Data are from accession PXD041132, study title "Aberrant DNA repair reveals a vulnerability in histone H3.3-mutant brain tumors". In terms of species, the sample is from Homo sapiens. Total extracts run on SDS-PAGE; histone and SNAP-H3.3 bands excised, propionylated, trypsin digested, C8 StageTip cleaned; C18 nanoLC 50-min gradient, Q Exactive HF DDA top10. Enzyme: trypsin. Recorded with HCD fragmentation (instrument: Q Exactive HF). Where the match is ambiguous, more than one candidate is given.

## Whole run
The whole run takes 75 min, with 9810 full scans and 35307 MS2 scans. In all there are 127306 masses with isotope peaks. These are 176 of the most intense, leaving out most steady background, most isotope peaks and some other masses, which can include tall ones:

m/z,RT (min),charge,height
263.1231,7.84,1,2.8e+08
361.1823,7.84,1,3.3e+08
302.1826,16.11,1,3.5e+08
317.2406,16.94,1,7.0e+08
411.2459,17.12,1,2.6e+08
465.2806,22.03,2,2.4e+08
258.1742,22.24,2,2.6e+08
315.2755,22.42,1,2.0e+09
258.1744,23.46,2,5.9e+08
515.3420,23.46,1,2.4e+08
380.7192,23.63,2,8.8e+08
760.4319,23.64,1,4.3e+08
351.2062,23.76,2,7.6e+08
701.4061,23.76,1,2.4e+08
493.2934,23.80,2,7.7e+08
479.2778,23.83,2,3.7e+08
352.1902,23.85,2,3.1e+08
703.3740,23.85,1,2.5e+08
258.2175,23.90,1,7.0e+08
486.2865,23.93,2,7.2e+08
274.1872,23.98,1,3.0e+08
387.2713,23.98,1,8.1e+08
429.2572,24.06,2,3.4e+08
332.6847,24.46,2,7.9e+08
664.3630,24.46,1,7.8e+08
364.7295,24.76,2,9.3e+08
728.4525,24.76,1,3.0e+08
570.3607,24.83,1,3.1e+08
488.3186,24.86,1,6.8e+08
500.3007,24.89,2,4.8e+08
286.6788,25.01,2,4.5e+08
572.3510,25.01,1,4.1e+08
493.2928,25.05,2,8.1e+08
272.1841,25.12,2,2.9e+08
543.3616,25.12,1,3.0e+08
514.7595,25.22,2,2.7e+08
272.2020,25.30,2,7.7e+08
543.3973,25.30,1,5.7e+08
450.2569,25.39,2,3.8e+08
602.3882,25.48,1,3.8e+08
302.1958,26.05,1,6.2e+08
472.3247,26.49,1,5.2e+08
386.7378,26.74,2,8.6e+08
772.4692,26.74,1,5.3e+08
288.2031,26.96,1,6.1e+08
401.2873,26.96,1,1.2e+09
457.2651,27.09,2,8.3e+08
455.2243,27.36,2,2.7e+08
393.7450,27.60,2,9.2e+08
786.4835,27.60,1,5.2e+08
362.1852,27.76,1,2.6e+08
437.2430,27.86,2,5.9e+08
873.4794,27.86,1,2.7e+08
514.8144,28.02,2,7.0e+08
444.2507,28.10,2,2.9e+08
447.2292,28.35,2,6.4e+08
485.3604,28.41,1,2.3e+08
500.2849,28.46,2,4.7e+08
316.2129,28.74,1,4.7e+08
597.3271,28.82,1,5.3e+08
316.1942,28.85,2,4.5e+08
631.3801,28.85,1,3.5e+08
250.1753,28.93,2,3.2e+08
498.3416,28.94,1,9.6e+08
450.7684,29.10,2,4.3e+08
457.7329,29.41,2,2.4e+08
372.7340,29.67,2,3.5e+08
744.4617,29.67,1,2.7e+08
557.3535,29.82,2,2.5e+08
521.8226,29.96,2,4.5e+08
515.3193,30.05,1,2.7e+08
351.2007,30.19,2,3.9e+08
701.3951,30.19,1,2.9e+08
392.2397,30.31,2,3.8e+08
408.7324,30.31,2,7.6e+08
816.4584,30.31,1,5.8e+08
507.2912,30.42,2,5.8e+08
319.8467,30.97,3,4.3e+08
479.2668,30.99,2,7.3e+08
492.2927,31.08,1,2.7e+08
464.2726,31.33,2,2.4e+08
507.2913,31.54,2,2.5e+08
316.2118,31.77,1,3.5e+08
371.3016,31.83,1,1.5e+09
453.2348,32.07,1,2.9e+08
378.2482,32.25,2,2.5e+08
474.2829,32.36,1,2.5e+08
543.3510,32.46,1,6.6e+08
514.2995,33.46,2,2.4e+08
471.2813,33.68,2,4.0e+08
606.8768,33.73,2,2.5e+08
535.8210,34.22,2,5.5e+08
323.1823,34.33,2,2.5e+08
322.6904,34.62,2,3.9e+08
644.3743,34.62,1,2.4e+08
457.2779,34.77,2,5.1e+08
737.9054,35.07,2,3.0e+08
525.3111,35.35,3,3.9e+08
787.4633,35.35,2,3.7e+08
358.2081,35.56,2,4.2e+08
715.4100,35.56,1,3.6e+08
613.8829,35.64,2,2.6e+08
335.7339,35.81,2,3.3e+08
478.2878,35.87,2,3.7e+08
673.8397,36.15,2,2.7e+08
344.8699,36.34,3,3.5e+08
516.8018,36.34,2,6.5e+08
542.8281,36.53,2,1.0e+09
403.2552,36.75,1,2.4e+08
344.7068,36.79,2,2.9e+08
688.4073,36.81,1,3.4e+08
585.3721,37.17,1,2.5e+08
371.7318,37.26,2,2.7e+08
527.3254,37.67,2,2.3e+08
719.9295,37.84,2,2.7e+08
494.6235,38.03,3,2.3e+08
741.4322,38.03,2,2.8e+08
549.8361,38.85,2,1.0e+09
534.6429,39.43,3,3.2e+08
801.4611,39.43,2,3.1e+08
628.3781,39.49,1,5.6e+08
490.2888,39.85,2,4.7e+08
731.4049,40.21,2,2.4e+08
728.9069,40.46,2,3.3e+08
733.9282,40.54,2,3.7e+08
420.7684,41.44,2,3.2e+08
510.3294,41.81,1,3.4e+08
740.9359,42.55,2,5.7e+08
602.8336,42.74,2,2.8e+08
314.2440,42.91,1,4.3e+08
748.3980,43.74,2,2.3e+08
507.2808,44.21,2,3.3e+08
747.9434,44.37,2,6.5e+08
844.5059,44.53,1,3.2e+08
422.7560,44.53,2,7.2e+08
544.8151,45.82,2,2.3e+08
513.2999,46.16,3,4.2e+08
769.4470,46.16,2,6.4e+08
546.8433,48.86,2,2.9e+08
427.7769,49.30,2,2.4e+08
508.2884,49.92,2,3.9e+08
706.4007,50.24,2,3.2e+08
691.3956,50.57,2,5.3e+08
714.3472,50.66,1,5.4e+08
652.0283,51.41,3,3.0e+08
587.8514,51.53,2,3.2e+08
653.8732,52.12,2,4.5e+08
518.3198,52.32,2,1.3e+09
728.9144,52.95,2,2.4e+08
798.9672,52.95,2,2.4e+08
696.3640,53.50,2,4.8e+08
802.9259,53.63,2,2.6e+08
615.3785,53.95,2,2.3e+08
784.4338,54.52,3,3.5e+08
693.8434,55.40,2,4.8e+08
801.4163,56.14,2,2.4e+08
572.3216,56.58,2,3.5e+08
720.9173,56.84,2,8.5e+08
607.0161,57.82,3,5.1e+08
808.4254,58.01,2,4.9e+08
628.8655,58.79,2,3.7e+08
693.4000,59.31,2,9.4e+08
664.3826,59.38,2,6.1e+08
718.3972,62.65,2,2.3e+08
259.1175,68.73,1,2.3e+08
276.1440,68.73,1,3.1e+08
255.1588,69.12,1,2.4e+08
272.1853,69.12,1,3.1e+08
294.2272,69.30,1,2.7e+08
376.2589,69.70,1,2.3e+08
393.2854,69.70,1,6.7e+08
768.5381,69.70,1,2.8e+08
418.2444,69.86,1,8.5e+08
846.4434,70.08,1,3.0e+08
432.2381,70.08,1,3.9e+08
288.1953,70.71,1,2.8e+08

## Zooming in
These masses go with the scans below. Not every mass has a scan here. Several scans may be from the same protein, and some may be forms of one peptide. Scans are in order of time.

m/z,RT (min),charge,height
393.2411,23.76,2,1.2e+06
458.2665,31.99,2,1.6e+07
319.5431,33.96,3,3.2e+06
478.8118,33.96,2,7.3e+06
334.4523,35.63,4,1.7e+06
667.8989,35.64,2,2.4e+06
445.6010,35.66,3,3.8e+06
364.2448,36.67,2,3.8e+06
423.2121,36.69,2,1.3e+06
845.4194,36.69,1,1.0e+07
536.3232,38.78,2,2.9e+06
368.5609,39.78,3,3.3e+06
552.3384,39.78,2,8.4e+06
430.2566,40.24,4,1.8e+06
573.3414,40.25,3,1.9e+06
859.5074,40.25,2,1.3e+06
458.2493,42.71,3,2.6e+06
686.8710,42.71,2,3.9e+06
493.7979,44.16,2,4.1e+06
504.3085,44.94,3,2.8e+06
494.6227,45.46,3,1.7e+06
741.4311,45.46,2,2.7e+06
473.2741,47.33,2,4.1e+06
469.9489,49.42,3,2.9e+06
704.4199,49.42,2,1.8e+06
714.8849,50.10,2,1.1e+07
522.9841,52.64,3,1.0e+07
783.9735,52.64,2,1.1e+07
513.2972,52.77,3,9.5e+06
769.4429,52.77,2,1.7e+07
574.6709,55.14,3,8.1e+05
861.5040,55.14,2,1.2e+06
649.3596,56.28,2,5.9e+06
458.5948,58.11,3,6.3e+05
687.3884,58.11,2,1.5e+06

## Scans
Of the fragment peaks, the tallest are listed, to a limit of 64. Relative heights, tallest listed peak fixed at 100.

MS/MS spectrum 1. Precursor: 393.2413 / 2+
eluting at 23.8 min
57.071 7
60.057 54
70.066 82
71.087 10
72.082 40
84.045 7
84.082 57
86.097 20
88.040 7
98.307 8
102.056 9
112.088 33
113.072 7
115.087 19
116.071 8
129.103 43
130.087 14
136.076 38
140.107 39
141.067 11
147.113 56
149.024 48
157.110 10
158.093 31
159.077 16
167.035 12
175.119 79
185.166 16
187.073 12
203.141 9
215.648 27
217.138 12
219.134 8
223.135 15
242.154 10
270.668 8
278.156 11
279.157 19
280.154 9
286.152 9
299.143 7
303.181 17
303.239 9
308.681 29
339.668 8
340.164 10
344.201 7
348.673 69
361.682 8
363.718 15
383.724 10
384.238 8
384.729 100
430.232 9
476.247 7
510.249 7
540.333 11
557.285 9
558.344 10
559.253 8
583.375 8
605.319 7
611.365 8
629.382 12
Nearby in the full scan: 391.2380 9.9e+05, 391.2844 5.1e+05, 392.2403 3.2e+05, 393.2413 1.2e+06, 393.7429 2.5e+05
Fragment matches:
y1 175.119
y3 303.181
y5 558.344
y6 629.382
b4++ 242.154
b5 540.333
b5++ 270.668
b6 611.365
y1-H2O 157.110
y1-NH3 158.093
y3-NH3 286.152
a6 583.375
precursor-H2O++ 384.238
precursor-NH3++ 384.729
imm(R-NH3) 112.088
Peptide candidates:
1. RAAK[Propionyl]GAR (highly likely, 85%)
Protein: Voltage-gated monoatomic cation channel TMEM109 (TMEM109, Q9BVC6)

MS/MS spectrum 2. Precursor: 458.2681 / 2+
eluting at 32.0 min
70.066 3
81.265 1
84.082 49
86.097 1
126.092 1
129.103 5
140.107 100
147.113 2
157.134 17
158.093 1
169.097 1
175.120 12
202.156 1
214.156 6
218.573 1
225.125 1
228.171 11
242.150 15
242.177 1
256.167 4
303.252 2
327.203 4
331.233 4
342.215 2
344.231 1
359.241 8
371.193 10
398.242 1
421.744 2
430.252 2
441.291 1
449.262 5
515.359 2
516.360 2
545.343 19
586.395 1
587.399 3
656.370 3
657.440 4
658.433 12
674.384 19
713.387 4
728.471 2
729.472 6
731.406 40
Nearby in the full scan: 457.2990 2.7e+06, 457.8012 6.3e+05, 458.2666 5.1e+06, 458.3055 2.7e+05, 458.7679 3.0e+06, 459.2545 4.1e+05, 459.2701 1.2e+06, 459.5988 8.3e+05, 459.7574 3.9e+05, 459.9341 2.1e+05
Fragment matches:
y1 175.120
y2 359.241
y4 545.343
y5 674.384
y6 731.406
b2 242.150
b3 371.193
y1-NH3 158.093
y2-NH3 342.215
y5-H2O 656.370
b2-NH3 225.125
a1 157.134
a2 214.156
precursor-H2O++ 449.262
Peptide candidates:
1. K[Propionyl]GESVK[Propionyl]R (highly likely, 85%)
2. [Propionyl]-KGESVK[Propionyl]R (less likely, 5%)
The doubt is over which residue is modified.
Protein: Poly(rC)-binding protein 1 (PCBP1, Q15365)

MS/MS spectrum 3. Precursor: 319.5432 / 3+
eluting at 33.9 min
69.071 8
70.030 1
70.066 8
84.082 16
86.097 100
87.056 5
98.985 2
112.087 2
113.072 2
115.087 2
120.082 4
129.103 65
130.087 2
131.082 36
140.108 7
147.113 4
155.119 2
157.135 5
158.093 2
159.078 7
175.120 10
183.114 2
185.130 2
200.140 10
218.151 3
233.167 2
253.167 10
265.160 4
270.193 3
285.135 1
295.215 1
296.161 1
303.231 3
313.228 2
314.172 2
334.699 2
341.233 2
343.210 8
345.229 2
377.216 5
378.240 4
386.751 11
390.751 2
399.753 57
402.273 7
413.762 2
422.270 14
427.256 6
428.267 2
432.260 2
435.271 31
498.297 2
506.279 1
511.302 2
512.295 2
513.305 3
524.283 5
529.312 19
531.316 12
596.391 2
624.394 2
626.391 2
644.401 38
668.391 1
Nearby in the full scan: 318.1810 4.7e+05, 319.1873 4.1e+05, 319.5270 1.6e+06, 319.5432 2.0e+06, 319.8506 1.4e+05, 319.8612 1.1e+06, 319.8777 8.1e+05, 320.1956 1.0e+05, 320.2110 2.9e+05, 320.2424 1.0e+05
Fragment matches:
y1 147.113
y2 218.151
y3 402.273
y4 531.316
y5 644.401
y6++ 386.751
y7++ 422.270
b2 185.130
b3 313.228
y1-H2O 129.103
y1-NH3 130.087
y2-H2O 200.140
y4-H2O 513.305
y5-H2O 626.391
y6-NH3++ 378.240
y7-NH3++ 413.762
b3-H2O 295.215
a2 157.135
int. LEK[Propionyl] 427.256
int. LEK[Propionyl]A 498.297
imm(K-NH3) 84.082
imm(L/I) 86.097
Peptide candidates:
1. IAKLEK[Propionyl]AK (highly likely, 90%)
Protein: Large ribosomal subunit protein eL8 (RPL7A, P62424)

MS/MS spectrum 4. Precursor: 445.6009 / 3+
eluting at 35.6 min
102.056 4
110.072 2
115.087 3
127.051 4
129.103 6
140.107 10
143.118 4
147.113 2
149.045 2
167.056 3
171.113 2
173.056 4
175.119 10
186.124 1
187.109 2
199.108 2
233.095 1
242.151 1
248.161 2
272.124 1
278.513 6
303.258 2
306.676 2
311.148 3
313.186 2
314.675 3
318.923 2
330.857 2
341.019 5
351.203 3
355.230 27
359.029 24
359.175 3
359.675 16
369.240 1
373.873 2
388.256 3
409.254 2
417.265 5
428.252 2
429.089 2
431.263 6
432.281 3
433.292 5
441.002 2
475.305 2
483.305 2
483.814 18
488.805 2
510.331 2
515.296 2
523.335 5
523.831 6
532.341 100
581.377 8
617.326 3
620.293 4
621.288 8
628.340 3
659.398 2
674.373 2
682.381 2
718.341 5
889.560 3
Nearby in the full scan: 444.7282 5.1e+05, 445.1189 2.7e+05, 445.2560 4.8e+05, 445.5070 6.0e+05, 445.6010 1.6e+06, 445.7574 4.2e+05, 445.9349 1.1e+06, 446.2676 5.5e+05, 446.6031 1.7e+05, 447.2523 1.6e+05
Fragment matches:
y1 175.119
y5 581.377
y6++ 369.240
y7++ 433.292
y8++ 483.814
y9++ 532.341
y9+++ 355.230
y10+++ 388.256
b2 173.056
b3 272.124
y8-NH3++ 475.305
y9-H2O++ 523.335
y9-NH3++ 523.831
b10-H2O++ 515.296
int. PT-CO 171.113
int. PT 199.108
int. PTKR 483.305
Peptide candidates:
1. GDVPTKRPPVLR (almost certain, 99%)
Protein: Large ribosomal subunit protein eL8 (RPL7A, P62424)

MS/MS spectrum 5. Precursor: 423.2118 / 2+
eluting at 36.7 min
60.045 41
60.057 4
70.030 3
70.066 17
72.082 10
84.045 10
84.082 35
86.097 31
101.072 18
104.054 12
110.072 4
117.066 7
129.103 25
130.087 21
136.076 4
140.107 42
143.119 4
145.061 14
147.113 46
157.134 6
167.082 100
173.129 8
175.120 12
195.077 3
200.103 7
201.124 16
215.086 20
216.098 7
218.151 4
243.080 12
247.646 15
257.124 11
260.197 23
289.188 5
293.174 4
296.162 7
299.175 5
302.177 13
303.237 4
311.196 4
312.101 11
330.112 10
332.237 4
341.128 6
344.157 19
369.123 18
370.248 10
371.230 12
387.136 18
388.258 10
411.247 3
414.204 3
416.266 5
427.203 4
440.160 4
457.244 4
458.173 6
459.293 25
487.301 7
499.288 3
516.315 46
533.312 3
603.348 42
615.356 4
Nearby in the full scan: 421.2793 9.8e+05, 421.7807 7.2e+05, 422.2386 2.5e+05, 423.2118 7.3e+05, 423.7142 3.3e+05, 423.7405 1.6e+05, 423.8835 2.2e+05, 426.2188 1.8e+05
Fragment matches:
y1 147.113
y2 260.197
y3 388.258
y4 459.293
y5 516.315
y6 603.348
y6++ 302.177
b2 243.080
b3 330.112
b4 387.136
b5 458.173
y1-H2O 129.103
y1-NH3 130.087
y3-H2O 370.248
y3-NH3 371.230
y5-NH3 499.288
y6-H2O++ 293.174
b3-H2O 312.101
b4-H2O 369.123
b5-H2O 440.160
a1 84.045
a2 215.086
precursor-H2O++ 414.204
int. SG-CO 117.066
int. SG 145.061
int. AQ 200.103
int. SGA 216.098
int. GAQ 257.124
int. SGAQ 344.157
imm(S) 60.045
imm(K-NH3) 84.082
imm(L/I) 86.097
imm(Q) 101.072
imm(M) 104.054
Peptide candidates:
1. [Gln->pyro-Glu]-QMSGAQIK (almost certain, 99%)
Protein: Poly(rC)-binding protein 1 (PCBP1, Q15365) (or a close relative)

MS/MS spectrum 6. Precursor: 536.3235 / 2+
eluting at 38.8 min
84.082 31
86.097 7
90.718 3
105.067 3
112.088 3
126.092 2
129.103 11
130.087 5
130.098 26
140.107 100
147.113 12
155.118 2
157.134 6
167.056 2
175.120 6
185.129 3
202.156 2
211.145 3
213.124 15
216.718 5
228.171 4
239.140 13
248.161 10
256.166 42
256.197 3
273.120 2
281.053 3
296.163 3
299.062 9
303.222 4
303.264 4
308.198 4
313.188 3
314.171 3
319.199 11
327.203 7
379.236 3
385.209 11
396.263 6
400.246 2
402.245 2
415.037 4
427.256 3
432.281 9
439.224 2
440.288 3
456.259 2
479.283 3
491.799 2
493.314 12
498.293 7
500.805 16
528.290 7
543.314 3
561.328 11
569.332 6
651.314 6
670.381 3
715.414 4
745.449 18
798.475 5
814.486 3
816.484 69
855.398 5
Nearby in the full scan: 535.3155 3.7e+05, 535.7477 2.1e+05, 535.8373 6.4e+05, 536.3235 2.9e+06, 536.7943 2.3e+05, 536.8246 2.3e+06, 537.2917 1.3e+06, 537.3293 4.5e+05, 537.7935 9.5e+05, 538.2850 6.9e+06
Fragment matches:
y1 147.113
y2 248.161
y3 319.199
y4 432.281
y5 561.328
y6 745.449
y7 816.484
y8++ 500.805
b2 256.166
b3 327.203
y1-H2O 129.103
y1-NH3 130.087
y5-H2O 543.314
y7-H2O 798.475
y8-H2O++ 491.799
b2-NH3 239.140
b4-H2O 493.314
a2 228.171
int. LA-CO 157.134
int. LA 185.129
int. K[Propionyl]E-H2O 296.163
int. K[Propionyl]E 314.171
int. AK[Propionyl]E 385.209
int. K[Propionyl]EL 427.256
int. K[Propionyl]AK[Propionyl] 440.288
int. AK[Propionyl]EL 498.293
int. K[Propionyl]AK[Propionyl]E 569.332
imm(K-NH3) 84.082
imm(L/I) 86.097
Peptide candidates:
1. AK[Propionyl]AK[Propionyl]ELATK (highly likely, 90%)
Protein: Large ribosomal subunit protein eL8 (RPL7A, P62424)

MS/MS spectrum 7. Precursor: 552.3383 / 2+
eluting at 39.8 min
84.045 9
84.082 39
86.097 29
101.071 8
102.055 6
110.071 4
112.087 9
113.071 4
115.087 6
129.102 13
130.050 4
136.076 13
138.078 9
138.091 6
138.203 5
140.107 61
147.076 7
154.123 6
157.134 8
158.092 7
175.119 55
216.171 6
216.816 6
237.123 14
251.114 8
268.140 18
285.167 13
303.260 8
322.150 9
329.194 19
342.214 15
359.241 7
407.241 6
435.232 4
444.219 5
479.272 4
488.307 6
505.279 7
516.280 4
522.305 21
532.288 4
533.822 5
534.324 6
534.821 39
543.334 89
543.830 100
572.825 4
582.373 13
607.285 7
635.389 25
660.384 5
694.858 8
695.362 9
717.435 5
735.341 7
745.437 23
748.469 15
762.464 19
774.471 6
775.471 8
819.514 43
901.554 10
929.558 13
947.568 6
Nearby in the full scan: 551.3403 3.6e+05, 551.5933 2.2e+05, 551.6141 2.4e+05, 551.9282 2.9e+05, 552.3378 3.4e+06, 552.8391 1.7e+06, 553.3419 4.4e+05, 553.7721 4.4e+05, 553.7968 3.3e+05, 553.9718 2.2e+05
Fragment matches:
y1 175.119
y2 359.241
y3 522.305
y4 635.389
y5 748.469
y6 819.514
y7++ 488.307
b2 285.167
b5 582.373
b6 745.437
b7 929.558
y1-NH3 158.092
y2-NH3 342.214
y3-NH3 505.279
b2-NH3 268.140
a1 101.071
precursor-H2O++ 543.334
precursor-NH3++ 543.830
imm(Q-NH3) 84.045
imm(L/I) 86.097
imm(R-NH3) 112.087
imm(Y) 136.076
Peptide candidates:
1. QRAILYK[Propionyl]R (highly likely, 90%)
Protein: Large ribosomal subunit protein eL8 (RPL7A, P62424)

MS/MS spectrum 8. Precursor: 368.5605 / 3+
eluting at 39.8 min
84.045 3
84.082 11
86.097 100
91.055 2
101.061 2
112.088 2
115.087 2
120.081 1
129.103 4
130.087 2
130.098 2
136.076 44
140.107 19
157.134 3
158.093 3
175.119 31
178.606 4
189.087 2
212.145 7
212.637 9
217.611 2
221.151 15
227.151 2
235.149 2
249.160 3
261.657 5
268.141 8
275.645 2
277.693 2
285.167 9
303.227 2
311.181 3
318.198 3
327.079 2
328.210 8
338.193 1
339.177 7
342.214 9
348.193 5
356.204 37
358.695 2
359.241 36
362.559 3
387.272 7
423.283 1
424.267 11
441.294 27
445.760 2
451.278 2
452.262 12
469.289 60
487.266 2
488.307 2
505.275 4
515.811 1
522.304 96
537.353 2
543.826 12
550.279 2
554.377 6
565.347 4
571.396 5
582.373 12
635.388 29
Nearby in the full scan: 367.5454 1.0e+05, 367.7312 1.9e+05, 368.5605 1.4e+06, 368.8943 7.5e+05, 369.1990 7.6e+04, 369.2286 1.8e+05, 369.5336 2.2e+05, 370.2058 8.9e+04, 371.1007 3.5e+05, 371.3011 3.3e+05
The same neutral mass as scan 7, in a different charge state and at about the same time. Recurring here: that scan's b2, b5, y1, y2, y3, y4 and y7++.
Fragment matches:
y1 175.119
y2 359.241
y3 522.304
y3++ 261.657
y4 635.388
y4++ 318.198
y7++ 488.307
b2 285.167
b3 356.204
b3++ 178.606
b4 469.289
b4++ 235.149
b5 582.373
y1-NH3 158.093
y2-NH3 342.214
y3-NH3 505.275
b2-NH3 268.141
b3-H2O 338.193
b3-NH3 339.177
b4-H2O 451.278
b4-NH3 452.262
b5-NH3 565.347
a3 328.210
a4 441.294
a5 554.377
precursor-H2O+++ 362.559
int. YK[Propionyl] 348.193
imm(Q-NH3) 84.045
imm(L/I) 86.097
imm(R-NH3) 112.088
imm(Y) 136.076
Peptide candidates:
1. QRAILYK[Propionyl]R (highly likely, 90%)
Protein: Large ribosomal subunit protein eL8 (RPL7A, P62424)

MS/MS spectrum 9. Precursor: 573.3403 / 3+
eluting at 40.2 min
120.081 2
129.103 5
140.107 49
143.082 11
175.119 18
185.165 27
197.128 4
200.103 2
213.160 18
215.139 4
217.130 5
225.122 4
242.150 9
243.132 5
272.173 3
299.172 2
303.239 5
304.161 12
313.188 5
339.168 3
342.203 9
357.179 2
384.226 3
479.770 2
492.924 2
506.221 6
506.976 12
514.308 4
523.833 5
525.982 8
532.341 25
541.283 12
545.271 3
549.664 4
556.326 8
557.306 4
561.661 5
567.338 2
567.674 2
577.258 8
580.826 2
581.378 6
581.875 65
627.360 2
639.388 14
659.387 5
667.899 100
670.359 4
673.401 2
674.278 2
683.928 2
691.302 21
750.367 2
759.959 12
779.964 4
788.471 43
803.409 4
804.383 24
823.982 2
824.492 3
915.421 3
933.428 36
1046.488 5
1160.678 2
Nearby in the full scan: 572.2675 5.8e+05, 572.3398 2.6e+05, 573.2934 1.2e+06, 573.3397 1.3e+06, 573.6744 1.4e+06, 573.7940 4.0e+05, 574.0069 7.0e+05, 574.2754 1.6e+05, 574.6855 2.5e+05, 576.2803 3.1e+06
Against scan 4, the neutral mass is about 383.22 Da heavier. Recurring here: that scan's y1, y5 and y9++.
Fragment matches:
y1 175.119
y5 581.378
y9++ 532.341
y10++ 581.875
y11++ 639.388
y12++ 667.899
y13++ 759.959
y13+++ 506.976
y14++ 788.471
y14+++ 525.982
y15++ 823.982
y15+++ 549.664
b2 143.082
b3 200.103
b4 384.226
y12-NH3++ 659.387
y14-NH3++ 779.964
precursor-H2O+++ 567.338
int. VL-CO 185.165
int. VP 197.128
int. VL 213.160
int. GK[Propionyl] 242.150
int. GK[Propionyl]G 299.172
int. AGK[Propionyl] 313.188
int. K[Propionyl]GD 357.179
precursor-H2O+++ isotope 567.674
Peptide candidates:
1. AAGK[Propionyl]GDVPTKRPPVLR (highly likely, 90%)
Protein: Large ribosomal subunit protein eL8 (RPL7A, P62424)

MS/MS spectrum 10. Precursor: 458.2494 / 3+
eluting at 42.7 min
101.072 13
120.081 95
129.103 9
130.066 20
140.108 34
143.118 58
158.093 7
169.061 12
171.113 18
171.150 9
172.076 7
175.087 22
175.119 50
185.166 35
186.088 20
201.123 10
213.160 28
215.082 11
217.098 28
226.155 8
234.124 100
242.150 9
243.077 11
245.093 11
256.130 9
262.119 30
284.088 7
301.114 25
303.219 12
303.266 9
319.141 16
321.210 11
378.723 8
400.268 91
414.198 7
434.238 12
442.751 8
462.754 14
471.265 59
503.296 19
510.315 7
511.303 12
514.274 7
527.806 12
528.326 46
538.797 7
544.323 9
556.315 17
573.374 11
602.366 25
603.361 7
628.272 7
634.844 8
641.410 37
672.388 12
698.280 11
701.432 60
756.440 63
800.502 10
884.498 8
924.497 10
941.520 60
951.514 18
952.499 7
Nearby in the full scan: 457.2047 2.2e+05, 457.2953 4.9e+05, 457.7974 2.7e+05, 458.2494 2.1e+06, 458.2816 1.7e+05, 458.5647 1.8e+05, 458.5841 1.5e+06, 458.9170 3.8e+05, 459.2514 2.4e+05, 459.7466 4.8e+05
Fragment matches:
y1 175.119
y3 400.268
y4 528.326
y5 641.410
y5++ 321.210
y6 756.440
y6++ 378.723
y7 884.498
y7++ 442.751
y8 941.520
y8++ 471.265
y9++ 527.806
y10++ 556.315
b2 262.119
b3 319.141
y1-NH3 158.093
y4-H2O 510.315
y4-NH3 511.303
y7-NH3++ 434.238
y8-NH3 924.497
y8-NH3++ 462.754
b2-NH3 245.093
a2 234.124
int. GI-CO 143.118
int. GI 171.113
int. GQ 186.088
int. PK 226.155
int. IQ 242.150
int. GQD 301.114
int. IGQD 414.198
imm(Q) 101.072
imm(F) 120.081
Peptide candidates:
1. NFGIGQDIQPKR (almost certain, 99%)
Protein: Large ribosomal subunit protein eL8 (RPL7A, P62424)

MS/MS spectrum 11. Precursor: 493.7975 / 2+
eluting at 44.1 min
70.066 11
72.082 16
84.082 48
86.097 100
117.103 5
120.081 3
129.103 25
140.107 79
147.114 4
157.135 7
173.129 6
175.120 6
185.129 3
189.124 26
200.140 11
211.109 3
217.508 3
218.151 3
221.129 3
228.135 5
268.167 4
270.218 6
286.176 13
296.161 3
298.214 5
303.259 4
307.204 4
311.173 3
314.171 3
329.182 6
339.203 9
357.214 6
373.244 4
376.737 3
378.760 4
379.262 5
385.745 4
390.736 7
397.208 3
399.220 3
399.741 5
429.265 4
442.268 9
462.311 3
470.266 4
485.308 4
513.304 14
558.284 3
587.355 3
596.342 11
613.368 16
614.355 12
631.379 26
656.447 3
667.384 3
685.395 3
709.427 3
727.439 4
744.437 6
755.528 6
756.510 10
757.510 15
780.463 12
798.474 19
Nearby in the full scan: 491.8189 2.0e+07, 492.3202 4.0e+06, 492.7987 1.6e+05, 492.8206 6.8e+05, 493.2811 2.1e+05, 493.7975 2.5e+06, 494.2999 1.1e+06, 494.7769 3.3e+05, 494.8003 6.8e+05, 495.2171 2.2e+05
Fragment matches:
y2 189.124
y3 373.244
b2 200.140
b3 329.182
b4 442.268
b5 513.304
b6 614.355
b7 798.474
b7++ 399.741
b3-H2O 311.173
b6-H2O 596.342
b7-H2O 780.463
b7-H2O++ 390.736
a5 485.308
int. LAT-H2O 268.167
int. LAT 286.176
int. ELA-H2O 296.161
int. ELA 314.171
int. ATK[Propionyl]-H2O 339.203
int. ATK[Propionyl] 357.214
imm(K-NH3) 84.082
imm(L/I) 86.097
Peptide candidates:
1. AKELATK[Propionyl]LG (highly likely, 90%)
Protein: Large ribosomal subunit protein eL8 (RPL7A, P62424)

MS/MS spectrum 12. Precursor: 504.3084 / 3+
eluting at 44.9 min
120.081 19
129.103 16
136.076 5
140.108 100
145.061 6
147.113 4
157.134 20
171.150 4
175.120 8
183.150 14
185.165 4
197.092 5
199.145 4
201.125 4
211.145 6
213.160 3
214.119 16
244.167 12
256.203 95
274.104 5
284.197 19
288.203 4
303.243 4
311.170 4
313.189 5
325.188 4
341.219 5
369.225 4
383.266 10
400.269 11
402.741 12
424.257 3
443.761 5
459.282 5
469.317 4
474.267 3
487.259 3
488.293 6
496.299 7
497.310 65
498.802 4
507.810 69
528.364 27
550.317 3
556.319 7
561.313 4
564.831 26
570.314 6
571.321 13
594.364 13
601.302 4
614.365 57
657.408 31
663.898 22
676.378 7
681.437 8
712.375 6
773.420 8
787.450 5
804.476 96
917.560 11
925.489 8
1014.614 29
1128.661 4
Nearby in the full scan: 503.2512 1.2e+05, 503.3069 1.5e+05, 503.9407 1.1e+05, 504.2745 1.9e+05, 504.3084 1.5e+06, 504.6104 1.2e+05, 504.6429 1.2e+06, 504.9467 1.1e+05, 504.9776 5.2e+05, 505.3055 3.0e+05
Fragment matches:
y1 147.113
y2 244.167
y3 400.269
y4 528.364
y5 657.408
y6 804.476
y6++ 402.741
y7 917.560
y7++ 459.282
y8 1014.614
y8++ 507.810
y9 1128.661
y9++ 564.831
y10++ 614.365
y11++ 663.898
b2 284.197
b3 383.266
b4 497.310
b5 594.364
y1-H2O 129.103
y6-NH3 787.450
y8-H2O++ 498.802
a1 157.134
a2 256.203
a4 469.317
int. VV-CO 171.150
int. PL-CO 183.150
int. VV 199.145
int. PL 211.145
int. VN 214.119
int. VNP 311.170
int. VVN 313.189
int. NPL 325.188
int. VNPL 424.257
int. PLFE 487.259
int. FEKR 561.313
imm(F) 120.081
Peptide candidates:
1. K[Propionyl]VVNPLFEKRPK (more likely than not, 80%)
2. [Propionyl]-KVVNPLFEKRPK (less likely, 10%)
The doubt is over which residue is modified.
Protein: Large ribosomal subunit protein eL8 (RPL7A, P62424)

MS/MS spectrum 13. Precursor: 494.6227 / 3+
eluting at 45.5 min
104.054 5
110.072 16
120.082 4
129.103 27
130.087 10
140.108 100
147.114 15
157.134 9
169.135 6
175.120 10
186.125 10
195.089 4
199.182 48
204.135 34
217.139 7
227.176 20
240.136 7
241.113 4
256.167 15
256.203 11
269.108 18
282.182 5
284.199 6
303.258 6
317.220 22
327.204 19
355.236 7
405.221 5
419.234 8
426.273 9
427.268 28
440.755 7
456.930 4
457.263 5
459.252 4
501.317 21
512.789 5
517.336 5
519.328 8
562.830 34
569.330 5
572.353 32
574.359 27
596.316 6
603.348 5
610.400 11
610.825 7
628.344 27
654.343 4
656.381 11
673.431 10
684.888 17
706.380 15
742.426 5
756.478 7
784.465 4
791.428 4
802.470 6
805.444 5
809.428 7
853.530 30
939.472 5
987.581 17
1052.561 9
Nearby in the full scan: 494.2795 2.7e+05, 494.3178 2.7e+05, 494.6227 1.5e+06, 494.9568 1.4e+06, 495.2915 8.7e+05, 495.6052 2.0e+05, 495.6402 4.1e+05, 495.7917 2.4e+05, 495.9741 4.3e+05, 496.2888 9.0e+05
Fragment matches:
y1 147.114
y2 204.135
y3 317.220
y5 517.336
y6 574.359
y7 673.431
y8 802.470
y10 987.581
y11++ 562.830
y12++ 628.344
y12+++ 419.234
y13++ 684.888
y13+++ 456.930
b2 227.176
b7 809.428
b7++ 405.221
b10 1052.561
y1-H2O 129.103
y1-NH3 130.087
y2-H2O 186.125
y8-H2O 784.465
b7-H2O 791.428
a2 199.182
int. HG 195.089
int. MH-CO 241.113
int. MH 269.108
int. IIG 284.199
imm(M) 104.054
imm(H) 110.072
y13+++ isotope 457.263
Peptide candidates:
1. LLMHGKEVGSIIGK (almost certain, 99%)
Protein: Poly(rC)-binding protein 1 (PCBP1, Q15365) (or a close relative)

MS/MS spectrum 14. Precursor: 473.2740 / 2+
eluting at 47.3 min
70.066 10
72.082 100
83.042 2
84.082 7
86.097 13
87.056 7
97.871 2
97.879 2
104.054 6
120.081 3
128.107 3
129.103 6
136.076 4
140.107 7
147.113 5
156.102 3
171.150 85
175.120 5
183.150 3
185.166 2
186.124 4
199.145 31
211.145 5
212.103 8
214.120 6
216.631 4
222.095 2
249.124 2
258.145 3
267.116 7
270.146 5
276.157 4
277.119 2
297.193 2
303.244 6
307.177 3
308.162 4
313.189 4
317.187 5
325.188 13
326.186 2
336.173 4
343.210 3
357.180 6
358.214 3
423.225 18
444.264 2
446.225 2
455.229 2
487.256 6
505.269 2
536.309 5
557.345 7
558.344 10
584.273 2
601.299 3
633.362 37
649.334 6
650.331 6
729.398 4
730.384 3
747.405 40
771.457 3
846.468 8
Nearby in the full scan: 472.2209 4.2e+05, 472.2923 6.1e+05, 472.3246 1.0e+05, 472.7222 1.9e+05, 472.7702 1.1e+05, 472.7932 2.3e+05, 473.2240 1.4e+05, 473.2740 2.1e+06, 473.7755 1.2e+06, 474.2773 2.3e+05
Fragment matches:
y1 147.113
y2 276.157
y3 423.225
y4 536.309
y5 633.362
y5++ 317.187
y6 747.405
y7 846.468
b2 199.145
b3 313.189
y1-H2O 129.103
y2-H2O 258.145
y6-H2O 729.398
y6-NH3 730.384
a2 171.150
int. PL-CO 183.150
int. VN-CO 186.124
int. PL 211.145
int. NP 212.103
int. VN 214.120
int. FE-CO 249.124
int. FE 277.119
int. NPL 325.188
int. PLF 358.214
int. PLFE 487.256
imm(P) 70.066
imm(V) 72.082
imm(K-NH3) 84.082
imm(L/I) 86.097
imm(N) 87.056
imm(F) 120.081
Peptide candidates:
1. VVNPLFEK (almost certain, 99%)
Protein: Large ribosomal subunit protein eL8 (RPL7A, P62424)

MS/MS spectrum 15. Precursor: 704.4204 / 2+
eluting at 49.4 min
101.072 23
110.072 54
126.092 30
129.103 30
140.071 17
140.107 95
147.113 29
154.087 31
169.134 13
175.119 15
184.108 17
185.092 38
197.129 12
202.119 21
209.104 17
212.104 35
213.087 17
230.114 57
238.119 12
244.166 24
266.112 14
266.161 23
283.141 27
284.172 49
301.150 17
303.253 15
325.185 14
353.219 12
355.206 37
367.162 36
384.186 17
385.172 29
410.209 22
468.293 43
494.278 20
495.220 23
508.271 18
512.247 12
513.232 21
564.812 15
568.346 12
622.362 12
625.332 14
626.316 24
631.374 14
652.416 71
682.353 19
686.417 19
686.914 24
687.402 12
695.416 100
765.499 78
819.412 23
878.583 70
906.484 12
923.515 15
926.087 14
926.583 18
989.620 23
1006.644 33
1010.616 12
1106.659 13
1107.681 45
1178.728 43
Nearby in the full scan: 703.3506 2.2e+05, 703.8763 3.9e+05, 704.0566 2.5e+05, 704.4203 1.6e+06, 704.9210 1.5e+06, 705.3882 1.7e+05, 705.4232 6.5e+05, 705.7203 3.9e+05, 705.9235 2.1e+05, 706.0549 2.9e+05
Fragment matches:
y1 147.113
y2 284.172
y3 355.206
y4 468.293
y5 652.416
y6 765.499
y7 878.583
y8 1006.644
y9 1107.681
y10 1178.728
b2 230.114
b3 301.150
b11++ 631.374
y1-H2O 129.103
y2-H2O 266.161
y8-NH3 989.620
b2-H2O 212.104
b2-NH3 213.087
b3-H2O 283.141
b4-H2O 384.186
b4-NH3 385.172
b5-H2O 512.247
b5-NH3 513.232
b6-H2O 625.332
b6-NH3 626.316
b8-NH3 923.515
b10-H2O 1106.659
b11-H2O++ 622.362
a1 101.072
a2 202.119
precursor-H2O++ 695.416
int. AH 209.104
imm(H) 110.072
Peptide candidates:
1. QTATQLLK[Propionyl]LAHK (highly likely, 90%)
Protein: Large ribosomal subunit protein eL8 (RPL7A, P62424)

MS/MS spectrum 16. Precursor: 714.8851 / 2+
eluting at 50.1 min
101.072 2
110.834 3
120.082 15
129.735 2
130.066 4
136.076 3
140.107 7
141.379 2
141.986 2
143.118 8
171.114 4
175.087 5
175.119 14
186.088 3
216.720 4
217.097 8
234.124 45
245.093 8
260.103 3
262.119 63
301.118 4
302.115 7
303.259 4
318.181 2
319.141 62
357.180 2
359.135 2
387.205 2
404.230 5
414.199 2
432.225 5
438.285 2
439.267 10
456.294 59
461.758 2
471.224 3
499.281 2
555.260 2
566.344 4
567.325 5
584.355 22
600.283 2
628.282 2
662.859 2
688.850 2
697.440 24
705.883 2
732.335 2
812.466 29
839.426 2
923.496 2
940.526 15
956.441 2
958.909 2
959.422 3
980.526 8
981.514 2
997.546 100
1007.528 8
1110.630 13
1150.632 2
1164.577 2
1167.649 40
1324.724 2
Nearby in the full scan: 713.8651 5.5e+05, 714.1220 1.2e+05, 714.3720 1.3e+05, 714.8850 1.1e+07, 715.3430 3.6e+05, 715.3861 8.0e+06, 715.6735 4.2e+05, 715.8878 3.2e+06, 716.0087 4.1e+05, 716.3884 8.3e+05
Compared with scan 10, the neutral mass is about 56.03 Da heavier. The peaks in common include that scan's b2, b3 and y1. Moved by the same mass: scan 10's y3 to 456.294, y4 to 584.355, y5 to 697.440, y6 to 812.466, y7 to 940.526.
Fragment matches:
y1 175.119
y3 456.294
y4 584.355
y5 697.440
y6 812.466
y7 940.526
y8 997.546
y8++ 499.281
y9 1110.630
y10 1167.649
b2 262.119
b3 319.141
b4 432.225
b7 732.335
y3-H2O 438.285
y3-NH3 439.267
y4-H2O 566.344
y4-NH3 567.325
y7-NH3 923.496
y7-H2O++ 461.758
y8-NH3 980.526
y10-NH3 1150.632
b2-NH3 245.093
b3-NH3 302.115
b6-NH3 600.283
a2 234.124
a4 404.230
precursor-H2O++ 705.883
int. GI-CO 143.118
int. GI 171.114
int. GQ 186.088
int. FGI 318.181
int. QDI 357.180
int. IGQD 414.199
imm(Q) 101.072
imm(F) 120.082
Peptide candidates:
1. NFGIGQDIQPK[Propionyl]R (highly likely, 90%)
Protein: Large ribosomal subunit protein eL8 (RPL7A, P62424)

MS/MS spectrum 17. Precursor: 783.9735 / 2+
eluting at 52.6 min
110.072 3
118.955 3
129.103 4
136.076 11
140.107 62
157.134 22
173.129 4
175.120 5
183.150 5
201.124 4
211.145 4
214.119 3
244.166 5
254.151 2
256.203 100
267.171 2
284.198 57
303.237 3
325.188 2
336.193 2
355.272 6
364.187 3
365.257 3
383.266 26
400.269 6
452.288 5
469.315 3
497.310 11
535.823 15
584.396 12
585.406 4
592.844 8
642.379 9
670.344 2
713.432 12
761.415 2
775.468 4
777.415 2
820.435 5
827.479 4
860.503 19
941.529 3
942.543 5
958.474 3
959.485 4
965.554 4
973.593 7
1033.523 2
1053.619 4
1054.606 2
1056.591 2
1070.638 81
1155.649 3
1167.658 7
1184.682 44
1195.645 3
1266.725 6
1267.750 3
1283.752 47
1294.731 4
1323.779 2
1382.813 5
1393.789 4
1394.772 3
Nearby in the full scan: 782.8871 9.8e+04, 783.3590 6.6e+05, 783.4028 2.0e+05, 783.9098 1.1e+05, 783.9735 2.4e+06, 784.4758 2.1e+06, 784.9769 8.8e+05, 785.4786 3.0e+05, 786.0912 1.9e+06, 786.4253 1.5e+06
Fragment matches:
y2 244.166
y3 400.269
y5 713.432
y6 860.503
y7 973.593
y8 1070.638
y8++ 535.823
y9 1184.682
y9++ 592.844
y10 1283.752
y10++ 642.379
y11 1382.813
b2 284.198
b3 383.266
b4 497.310
b10 1323.779
y1-H2O 129.103
y8-NH3 1053.619
y10-NH3 1266.725
b2-NH3 267.171
b3-H2O 365.257
b8-H2O 965.554
a1 157.134
a2 256.203
a3 355.272
a4 469.315
precursor-NH3++ 775.468
int. PL-CO 183.150
int. PL 211.145
int. VN 214.119
int. NPL 325.188
int. PLFEK[Propionyl]R 827.479
Peptide candidates:
1. K[Propionyl]VVNPLFEK[Propionyl]RPK (highly likely, 85%)
Protein: Large ribosomal subunit protein eL8 (RPL7A, P62424)

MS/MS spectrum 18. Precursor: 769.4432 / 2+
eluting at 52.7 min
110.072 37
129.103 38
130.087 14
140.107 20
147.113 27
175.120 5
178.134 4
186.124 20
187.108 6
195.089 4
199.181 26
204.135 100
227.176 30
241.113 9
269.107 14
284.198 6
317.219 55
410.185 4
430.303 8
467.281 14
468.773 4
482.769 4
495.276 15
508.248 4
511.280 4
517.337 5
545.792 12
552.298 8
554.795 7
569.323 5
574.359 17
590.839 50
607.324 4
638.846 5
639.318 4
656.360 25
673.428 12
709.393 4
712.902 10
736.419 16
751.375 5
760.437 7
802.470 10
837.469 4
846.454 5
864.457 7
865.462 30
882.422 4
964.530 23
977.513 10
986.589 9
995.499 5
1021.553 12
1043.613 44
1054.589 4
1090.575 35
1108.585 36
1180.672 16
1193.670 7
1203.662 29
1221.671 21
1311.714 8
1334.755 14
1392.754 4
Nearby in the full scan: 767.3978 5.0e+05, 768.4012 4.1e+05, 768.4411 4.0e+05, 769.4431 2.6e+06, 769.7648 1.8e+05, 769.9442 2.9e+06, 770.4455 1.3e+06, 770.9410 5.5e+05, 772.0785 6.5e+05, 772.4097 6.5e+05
Compared with scan 13, this peptide measures about 56.03 Da heavier. The peaks in common include that scan's b2, y1, y2, y3, y5, y6, y7 and y8. Shifted by that mass, divided by the ion's charge: scan 13's b7 to 865.462, b10 to 1108.585, y10 to 1043.613, y11++ to 590.839, y12++ to 656.360.
Fragment matches:
y1 147.113
y2 204.135
y3 317.219
y4 430.303
y5 517.337
y6 574.359
y7 673.428
y8 802.470
y9 986.589
y10 1043.613
y11 1180.672
y11++ 590.839
y12 1311.714
y12++ 656.360
y13++ 712.902
b2 227.176
b4 495.276
b5 552.298
b6 736.419
b7 865.462
b8 964.530
b8++ 482.769
b9 1021.553
b9++ 511.280
b10 1108.585
b10++ 554.795
b11 1221.671
b12 1334.755
y1-H2O 129.103
y1-NH3 130.087
y2-H2O 186.124
y2-NH3 187.108
b10-H2O 1090.575
b10-H2O++ 545.792
b11-H2O 1203.662
a2 199.181
a4 467.281
a7 837.469
a11 1193.670
precursor-H2O++ 760.437
int. HG 195.089
int. MH-CO 241.113
int. MH 269.107
int. IIG 284.198
imm(H) 110.072
Peptide candidates:
1. LLMHGK[Propionyl]EVGSIIGK (highly likely, 90%)
Protein: Poly(rC)-binding protein 1 (PCBP1, Q15365) (or a close relative)

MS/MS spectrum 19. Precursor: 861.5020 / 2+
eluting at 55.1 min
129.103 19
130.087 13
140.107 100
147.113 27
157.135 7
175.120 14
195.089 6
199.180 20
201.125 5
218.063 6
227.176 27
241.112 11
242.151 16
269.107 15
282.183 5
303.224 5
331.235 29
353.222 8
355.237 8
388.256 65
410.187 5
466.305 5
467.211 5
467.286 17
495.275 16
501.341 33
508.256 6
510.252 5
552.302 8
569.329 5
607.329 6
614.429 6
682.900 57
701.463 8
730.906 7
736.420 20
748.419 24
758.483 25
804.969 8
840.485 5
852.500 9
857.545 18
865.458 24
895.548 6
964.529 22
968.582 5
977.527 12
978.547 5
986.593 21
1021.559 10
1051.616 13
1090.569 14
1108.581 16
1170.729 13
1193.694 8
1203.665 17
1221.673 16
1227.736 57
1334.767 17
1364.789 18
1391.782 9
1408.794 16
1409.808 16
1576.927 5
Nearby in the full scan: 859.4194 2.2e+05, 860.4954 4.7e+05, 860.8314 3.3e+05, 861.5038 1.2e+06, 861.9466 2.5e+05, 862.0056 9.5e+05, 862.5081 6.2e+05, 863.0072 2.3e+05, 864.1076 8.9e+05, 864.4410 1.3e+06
Relative to scan 18, this peptide measures about 184.12 Da heavier. Shared peaks include that scan's b6, b7, b8, b9, b10, b11, b12 and y1. Shifted by that mass: that scan's y2 to 388.256 (y3 here), y3 to 501.341 (y4 here), y4 to 614.429 (y5 here), y5 to 701.463 (y6 here), y6 to 758.483 (y7 here).
Fragment matches:
y1 147.113
y2 331.235
y3 388.256
y4 501.341
y5 614.429
y6 701.463
y7 758.483
y8 857.545
y9 986.593
y10 1170.729
y11 1227.736
y12 1364.789
y12++ 682.900
y13++ 748.419
y14++ 804.969
b2 227.176
b4 495.275
b5 552.302
b6 736.420
b7 865.458
b8 964.529
b9 1021.559
b10 1108.581
b11 1221.673
b12 1334.767
b13 1391.782
y1-H2O 129.103
y1-NH3 130.087
y9-H2O 968.582
b10-H2O 1090.569
b11-H2O 1203.665
a2 199.180
precursor-H2O++ 852.500
int. HG 195.089
int. SI 201.125
int. MH-CO 241.112
int. GK[Propionyl] 242.151
int. MH 269.107
int. IGK[Propionyl] 355.237
int. HGK[Propionyl]E 508.256
int. MHGK[Propionyl] 510.252
Peptide candidates:
1. LLMHGK[Propionyl]EVGSIIGK[Propionyl]K (highly likely, 90%)
Protein: Poly(rC)-binding protein 1 (PCBP1, Q15365) (or a close relative)

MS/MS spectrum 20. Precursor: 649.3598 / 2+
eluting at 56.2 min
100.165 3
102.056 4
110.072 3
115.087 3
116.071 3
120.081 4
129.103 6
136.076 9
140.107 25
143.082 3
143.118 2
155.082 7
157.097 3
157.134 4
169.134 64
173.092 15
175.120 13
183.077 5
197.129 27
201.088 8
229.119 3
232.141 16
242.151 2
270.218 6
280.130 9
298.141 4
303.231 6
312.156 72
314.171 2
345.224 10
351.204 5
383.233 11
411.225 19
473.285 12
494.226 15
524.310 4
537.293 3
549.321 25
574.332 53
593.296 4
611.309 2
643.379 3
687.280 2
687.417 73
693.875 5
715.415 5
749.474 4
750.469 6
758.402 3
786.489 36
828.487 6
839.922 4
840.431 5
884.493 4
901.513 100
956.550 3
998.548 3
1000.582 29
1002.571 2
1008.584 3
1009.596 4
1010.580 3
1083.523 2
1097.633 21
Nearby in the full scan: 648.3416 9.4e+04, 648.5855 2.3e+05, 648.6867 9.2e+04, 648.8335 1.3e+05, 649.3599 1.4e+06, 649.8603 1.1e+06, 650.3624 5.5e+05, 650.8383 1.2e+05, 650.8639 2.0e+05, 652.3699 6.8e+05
Fragment matches:
y1 175.120
y2 232.141
y3 345.224
y4 473.285
y5 574.332
y6 687.417
y7 786.489
y8 901.513
y9 1000.582
y10 1097.633
y10++ 549.321
b2 201.088
b3 298.141
b6 611.309
y8-NH3 884.493
b2-H2O 183.077
b3-H2O 280.130
b5-H2O 494.226
b6-H2O 593.296
a1 102.056
a2 173.092
int. PV-CO 169.134
int. PV 197.129
int. QI 242.151
int. PVD 312.156
int. VDV 314.171
int. PVDV 411.225
int. PVDVL 524.310
Peptide candidates:
1. EAPVDVLTQIGR (almost certain, 99%)
Protein: Voltage-gated monoatomic cation channel TMEM109 (TMEM109, Q9BVC6)

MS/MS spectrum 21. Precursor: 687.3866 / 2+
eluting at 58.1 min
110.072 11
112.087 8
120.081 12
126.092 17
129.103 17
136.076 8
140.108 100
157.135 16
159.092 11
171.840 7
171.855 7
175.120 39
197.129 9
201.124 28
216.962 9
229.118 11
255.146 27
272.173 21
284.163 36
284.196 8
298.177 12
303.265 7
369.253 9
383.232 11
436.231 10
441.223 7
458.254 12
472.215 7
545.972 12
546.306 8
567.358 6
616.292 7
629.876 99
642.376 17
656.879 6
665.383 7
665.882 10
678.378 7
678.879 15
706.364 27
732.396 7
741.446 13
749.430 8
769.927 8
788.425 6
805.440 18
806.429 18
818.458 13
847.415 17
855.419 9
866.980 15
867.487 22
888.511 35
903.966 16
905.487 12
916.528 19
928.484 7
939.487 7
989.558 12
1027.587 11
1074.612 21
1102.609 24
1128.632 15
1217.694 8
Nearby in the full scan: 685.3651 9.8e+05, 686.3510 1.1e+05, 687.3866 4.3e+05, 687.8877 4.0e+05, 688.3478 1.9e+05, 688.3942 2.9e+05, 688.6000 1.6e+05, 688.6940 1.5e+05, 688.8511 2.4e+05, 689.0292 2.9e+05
Fragment matches:
y1 175.120
y2 272.173
y3 458.254
y4 642.376
y5 741.446
y6 888.511
y9++ 629.876
b2 229.118
b7 916.528
b8 1102.609
y2-NH3 255.146
y3-NH3 441.223
y7-NH3 1027.587
y8-NH3 1128.632
a2 201.124
a8 1074.612
precursor-NH3++ 678.879
int. VK[Propionyl] 284.196
imm(R-NH3) 112.087
imm(F) 120.081
imm(W) 159.092
Peptide candidates:
1. DLTRFVK[Propionyl]WPR (highly likely, 90%)
Protein: Large ribosomal subunit protein eL8 (RPL7A, P62424)

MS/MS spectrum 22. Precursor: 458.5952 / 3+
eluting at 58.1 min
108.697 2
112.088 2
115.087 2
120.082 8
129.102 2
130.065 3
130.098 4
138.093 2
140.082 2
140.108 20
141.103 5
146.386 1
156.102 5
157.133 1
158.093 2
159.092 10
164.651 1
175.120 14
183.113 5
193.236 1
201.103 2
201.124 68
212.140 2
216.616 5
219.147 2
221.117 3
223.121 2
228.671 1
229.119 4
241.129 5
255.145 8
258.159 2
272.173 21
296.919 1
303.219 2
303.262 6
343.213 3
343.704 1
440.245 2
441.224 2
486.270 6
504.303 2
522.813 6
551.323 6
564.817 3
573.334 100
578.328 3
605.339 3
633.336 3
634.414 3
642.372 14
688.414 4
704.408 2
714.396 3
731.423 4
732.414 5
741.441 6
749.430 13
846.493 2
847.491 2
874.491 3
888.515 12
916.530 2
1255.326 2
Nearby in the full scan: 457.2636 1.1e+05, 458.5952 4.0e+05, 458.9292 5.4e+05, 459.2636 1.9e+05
The same neutral mass as scan 21, at another charge and at about the same time. Recurring here: scan 21's b2, b7, y1, y2, y4, y5 and y6.
Fragment matches:
y1 175.120
y2 272.173
y4 642.372
y5 741.441
y6 888.515
y7++ 522.813
y8++ 573.334
b2 229.119
b4 486.270
b5 633.336
b6 732.414
b7 916.530
y1-NH3 158.093
y2-NH3 255.145
y3-H2O 440.245
y3-NH3 441.224
y3-NH3++ 221.117
y8-NH3++ 564.817
b6-H2O 714.396
a2 201.124
a6 704.408
int. TR 258.159
imm(R-NH3) 112.088
imm(F) 120.082
imm(W) 159.092
Peptide candidates:
1. DLTRFVK[Propionyl]WPR (highly likely, 90%)
Protein: Large ribosomal subunit protein eL8 (RPL7A, P62424)

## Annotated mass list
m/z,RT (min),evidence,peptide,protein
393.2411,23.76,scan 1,RAAK[Propionyl]GAR,TMEM109
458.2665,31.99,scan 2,K[Propionyl]GESVK[Propionyl]R (site uncertain),PCBP1
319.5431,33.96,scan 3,IAKLEK[Propionyl]AK,RPL7A
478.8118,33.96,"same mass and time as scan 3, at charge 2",IAKLEK[Propionyl]AK,RPL7A
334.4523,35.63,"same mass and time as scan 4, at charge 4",GDVPTKRPPVLR,RPL7A
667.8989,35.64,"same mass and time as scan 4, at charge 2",GDVPTKRPPVLR,RPL7A
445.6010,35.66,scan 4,GDVPTKRPPVLR,RPL7A
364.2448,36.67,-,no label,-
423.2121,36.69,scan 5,[Gln->pyro-Glu]-QMSGAQIK,PCBP1 (or a close relative)
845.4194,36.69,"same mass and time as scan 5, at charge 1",[Gln->pyro-Glu]-QMSGAQIK,PCBP1 (or a close relative)
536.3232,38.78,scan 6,AK[Propionyl]AK[Propionyl]ELATK,RPL7A
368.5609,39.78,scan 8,QRAILYK[Propionyl]R,RPL7A
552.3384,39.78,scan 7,QRAILYK[Propionyl]R,RPL7A
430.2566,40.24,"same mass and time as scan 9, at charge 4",AAGK[Propionyl]GDVPTKRPPVLR,RPL7A
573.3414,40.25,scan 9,AAGK[Propionyl]GDVPTKRPPVLR,RPL7A
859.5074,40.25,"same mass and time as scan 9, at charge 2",AAGK[Propionyl]GDVPTKRPPVLR,RPL7A
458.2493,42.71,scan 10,NFGIGQDIQPKR,RPL7A
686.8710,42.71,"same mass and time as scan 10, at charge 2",NFGIGQDIQPKR,RPL7A
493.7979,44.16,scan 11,AKELATK[Propionyl]LG,RPL7A
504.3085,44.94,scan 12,K[Propionyl]VVNPLFEKRPK (site uncertain),RPL7A
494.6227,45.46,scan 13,LLMHGKEVGSIIGK,PCBP1 (or a close relative)
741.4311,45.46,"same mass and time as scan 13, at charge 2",LLMHGKEVGSIIGK,PCBP1 (or a close relative)
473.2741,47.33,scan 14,VVNPLFEK,RPL7A
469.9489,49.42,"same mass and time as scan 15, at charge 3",QTATQLLK[Propionyl]LAHK,RPL7A
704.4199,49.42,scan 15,QTATQLLK[Propionyl]LAHK,RPL7A
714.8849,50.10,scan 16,NFGIGQDIQPK[Propionyl]R,RPL7A
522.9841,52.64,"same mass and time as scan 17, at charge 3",K[Propionyl]VVNPLFEK[Propionyl]RPK,RPL7A
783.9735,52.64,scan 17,K[Propionyl]VVNPLFEK[Propionyl]RPK,RPL7A
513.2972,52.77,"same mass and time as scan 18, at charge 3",LLMHGK[Propionyl]EVGSIIGK,PCBP1 (or a close relative)
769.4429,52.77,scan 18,LLMHGK[Propionyl]EVGSIIGK,PCBP1 (or a close relative)
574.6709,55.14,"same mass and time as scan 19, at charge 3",LLMHGK[Propionyl]EVGSIIGK[Propionyl]K,PCBP1 (or a close relative)
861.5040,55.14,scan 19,LLMHGK[Propionyl]EVGSIIGK[Propionyl]K,PCBP1 (or a close relative)
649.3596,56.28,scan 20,EAPVDVLTQIGR,TMEM109
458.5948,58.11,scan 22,DLTRFVK[Propionyl]WPR,RPL7A
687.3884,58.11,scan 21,DLTRFVK[Propionyl]WPR,RPL7A

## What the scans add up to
- Scans 1 and 20: 2 peptides of Voltage-gated monoatomic cation channel TMEM109 (TMEM109, Q9BVC6). These scans cover residues 48-59 and 232-238 of its 243 residues.
- Scans 2, 5, 13, 18 and 19: 4 peptides of Poly(rC)-binding protein 1 (PCBP1, Q15365). These scans cover residues 18-38 and 307-314 of its 356 residues. 3 of the peptides could also come from a close relative.
- Scans 3, 4, 6, 7, 8, 9, 10, 11, 12, 14, 15, 16, 17, 21 and 22: 11 peptides of Large ribosomal subunit protein eL8 (RPL7A, P62424). These scans cover residues 26-59, 66-73, 90-101, 122-137 and 250-266 of its 266 residues.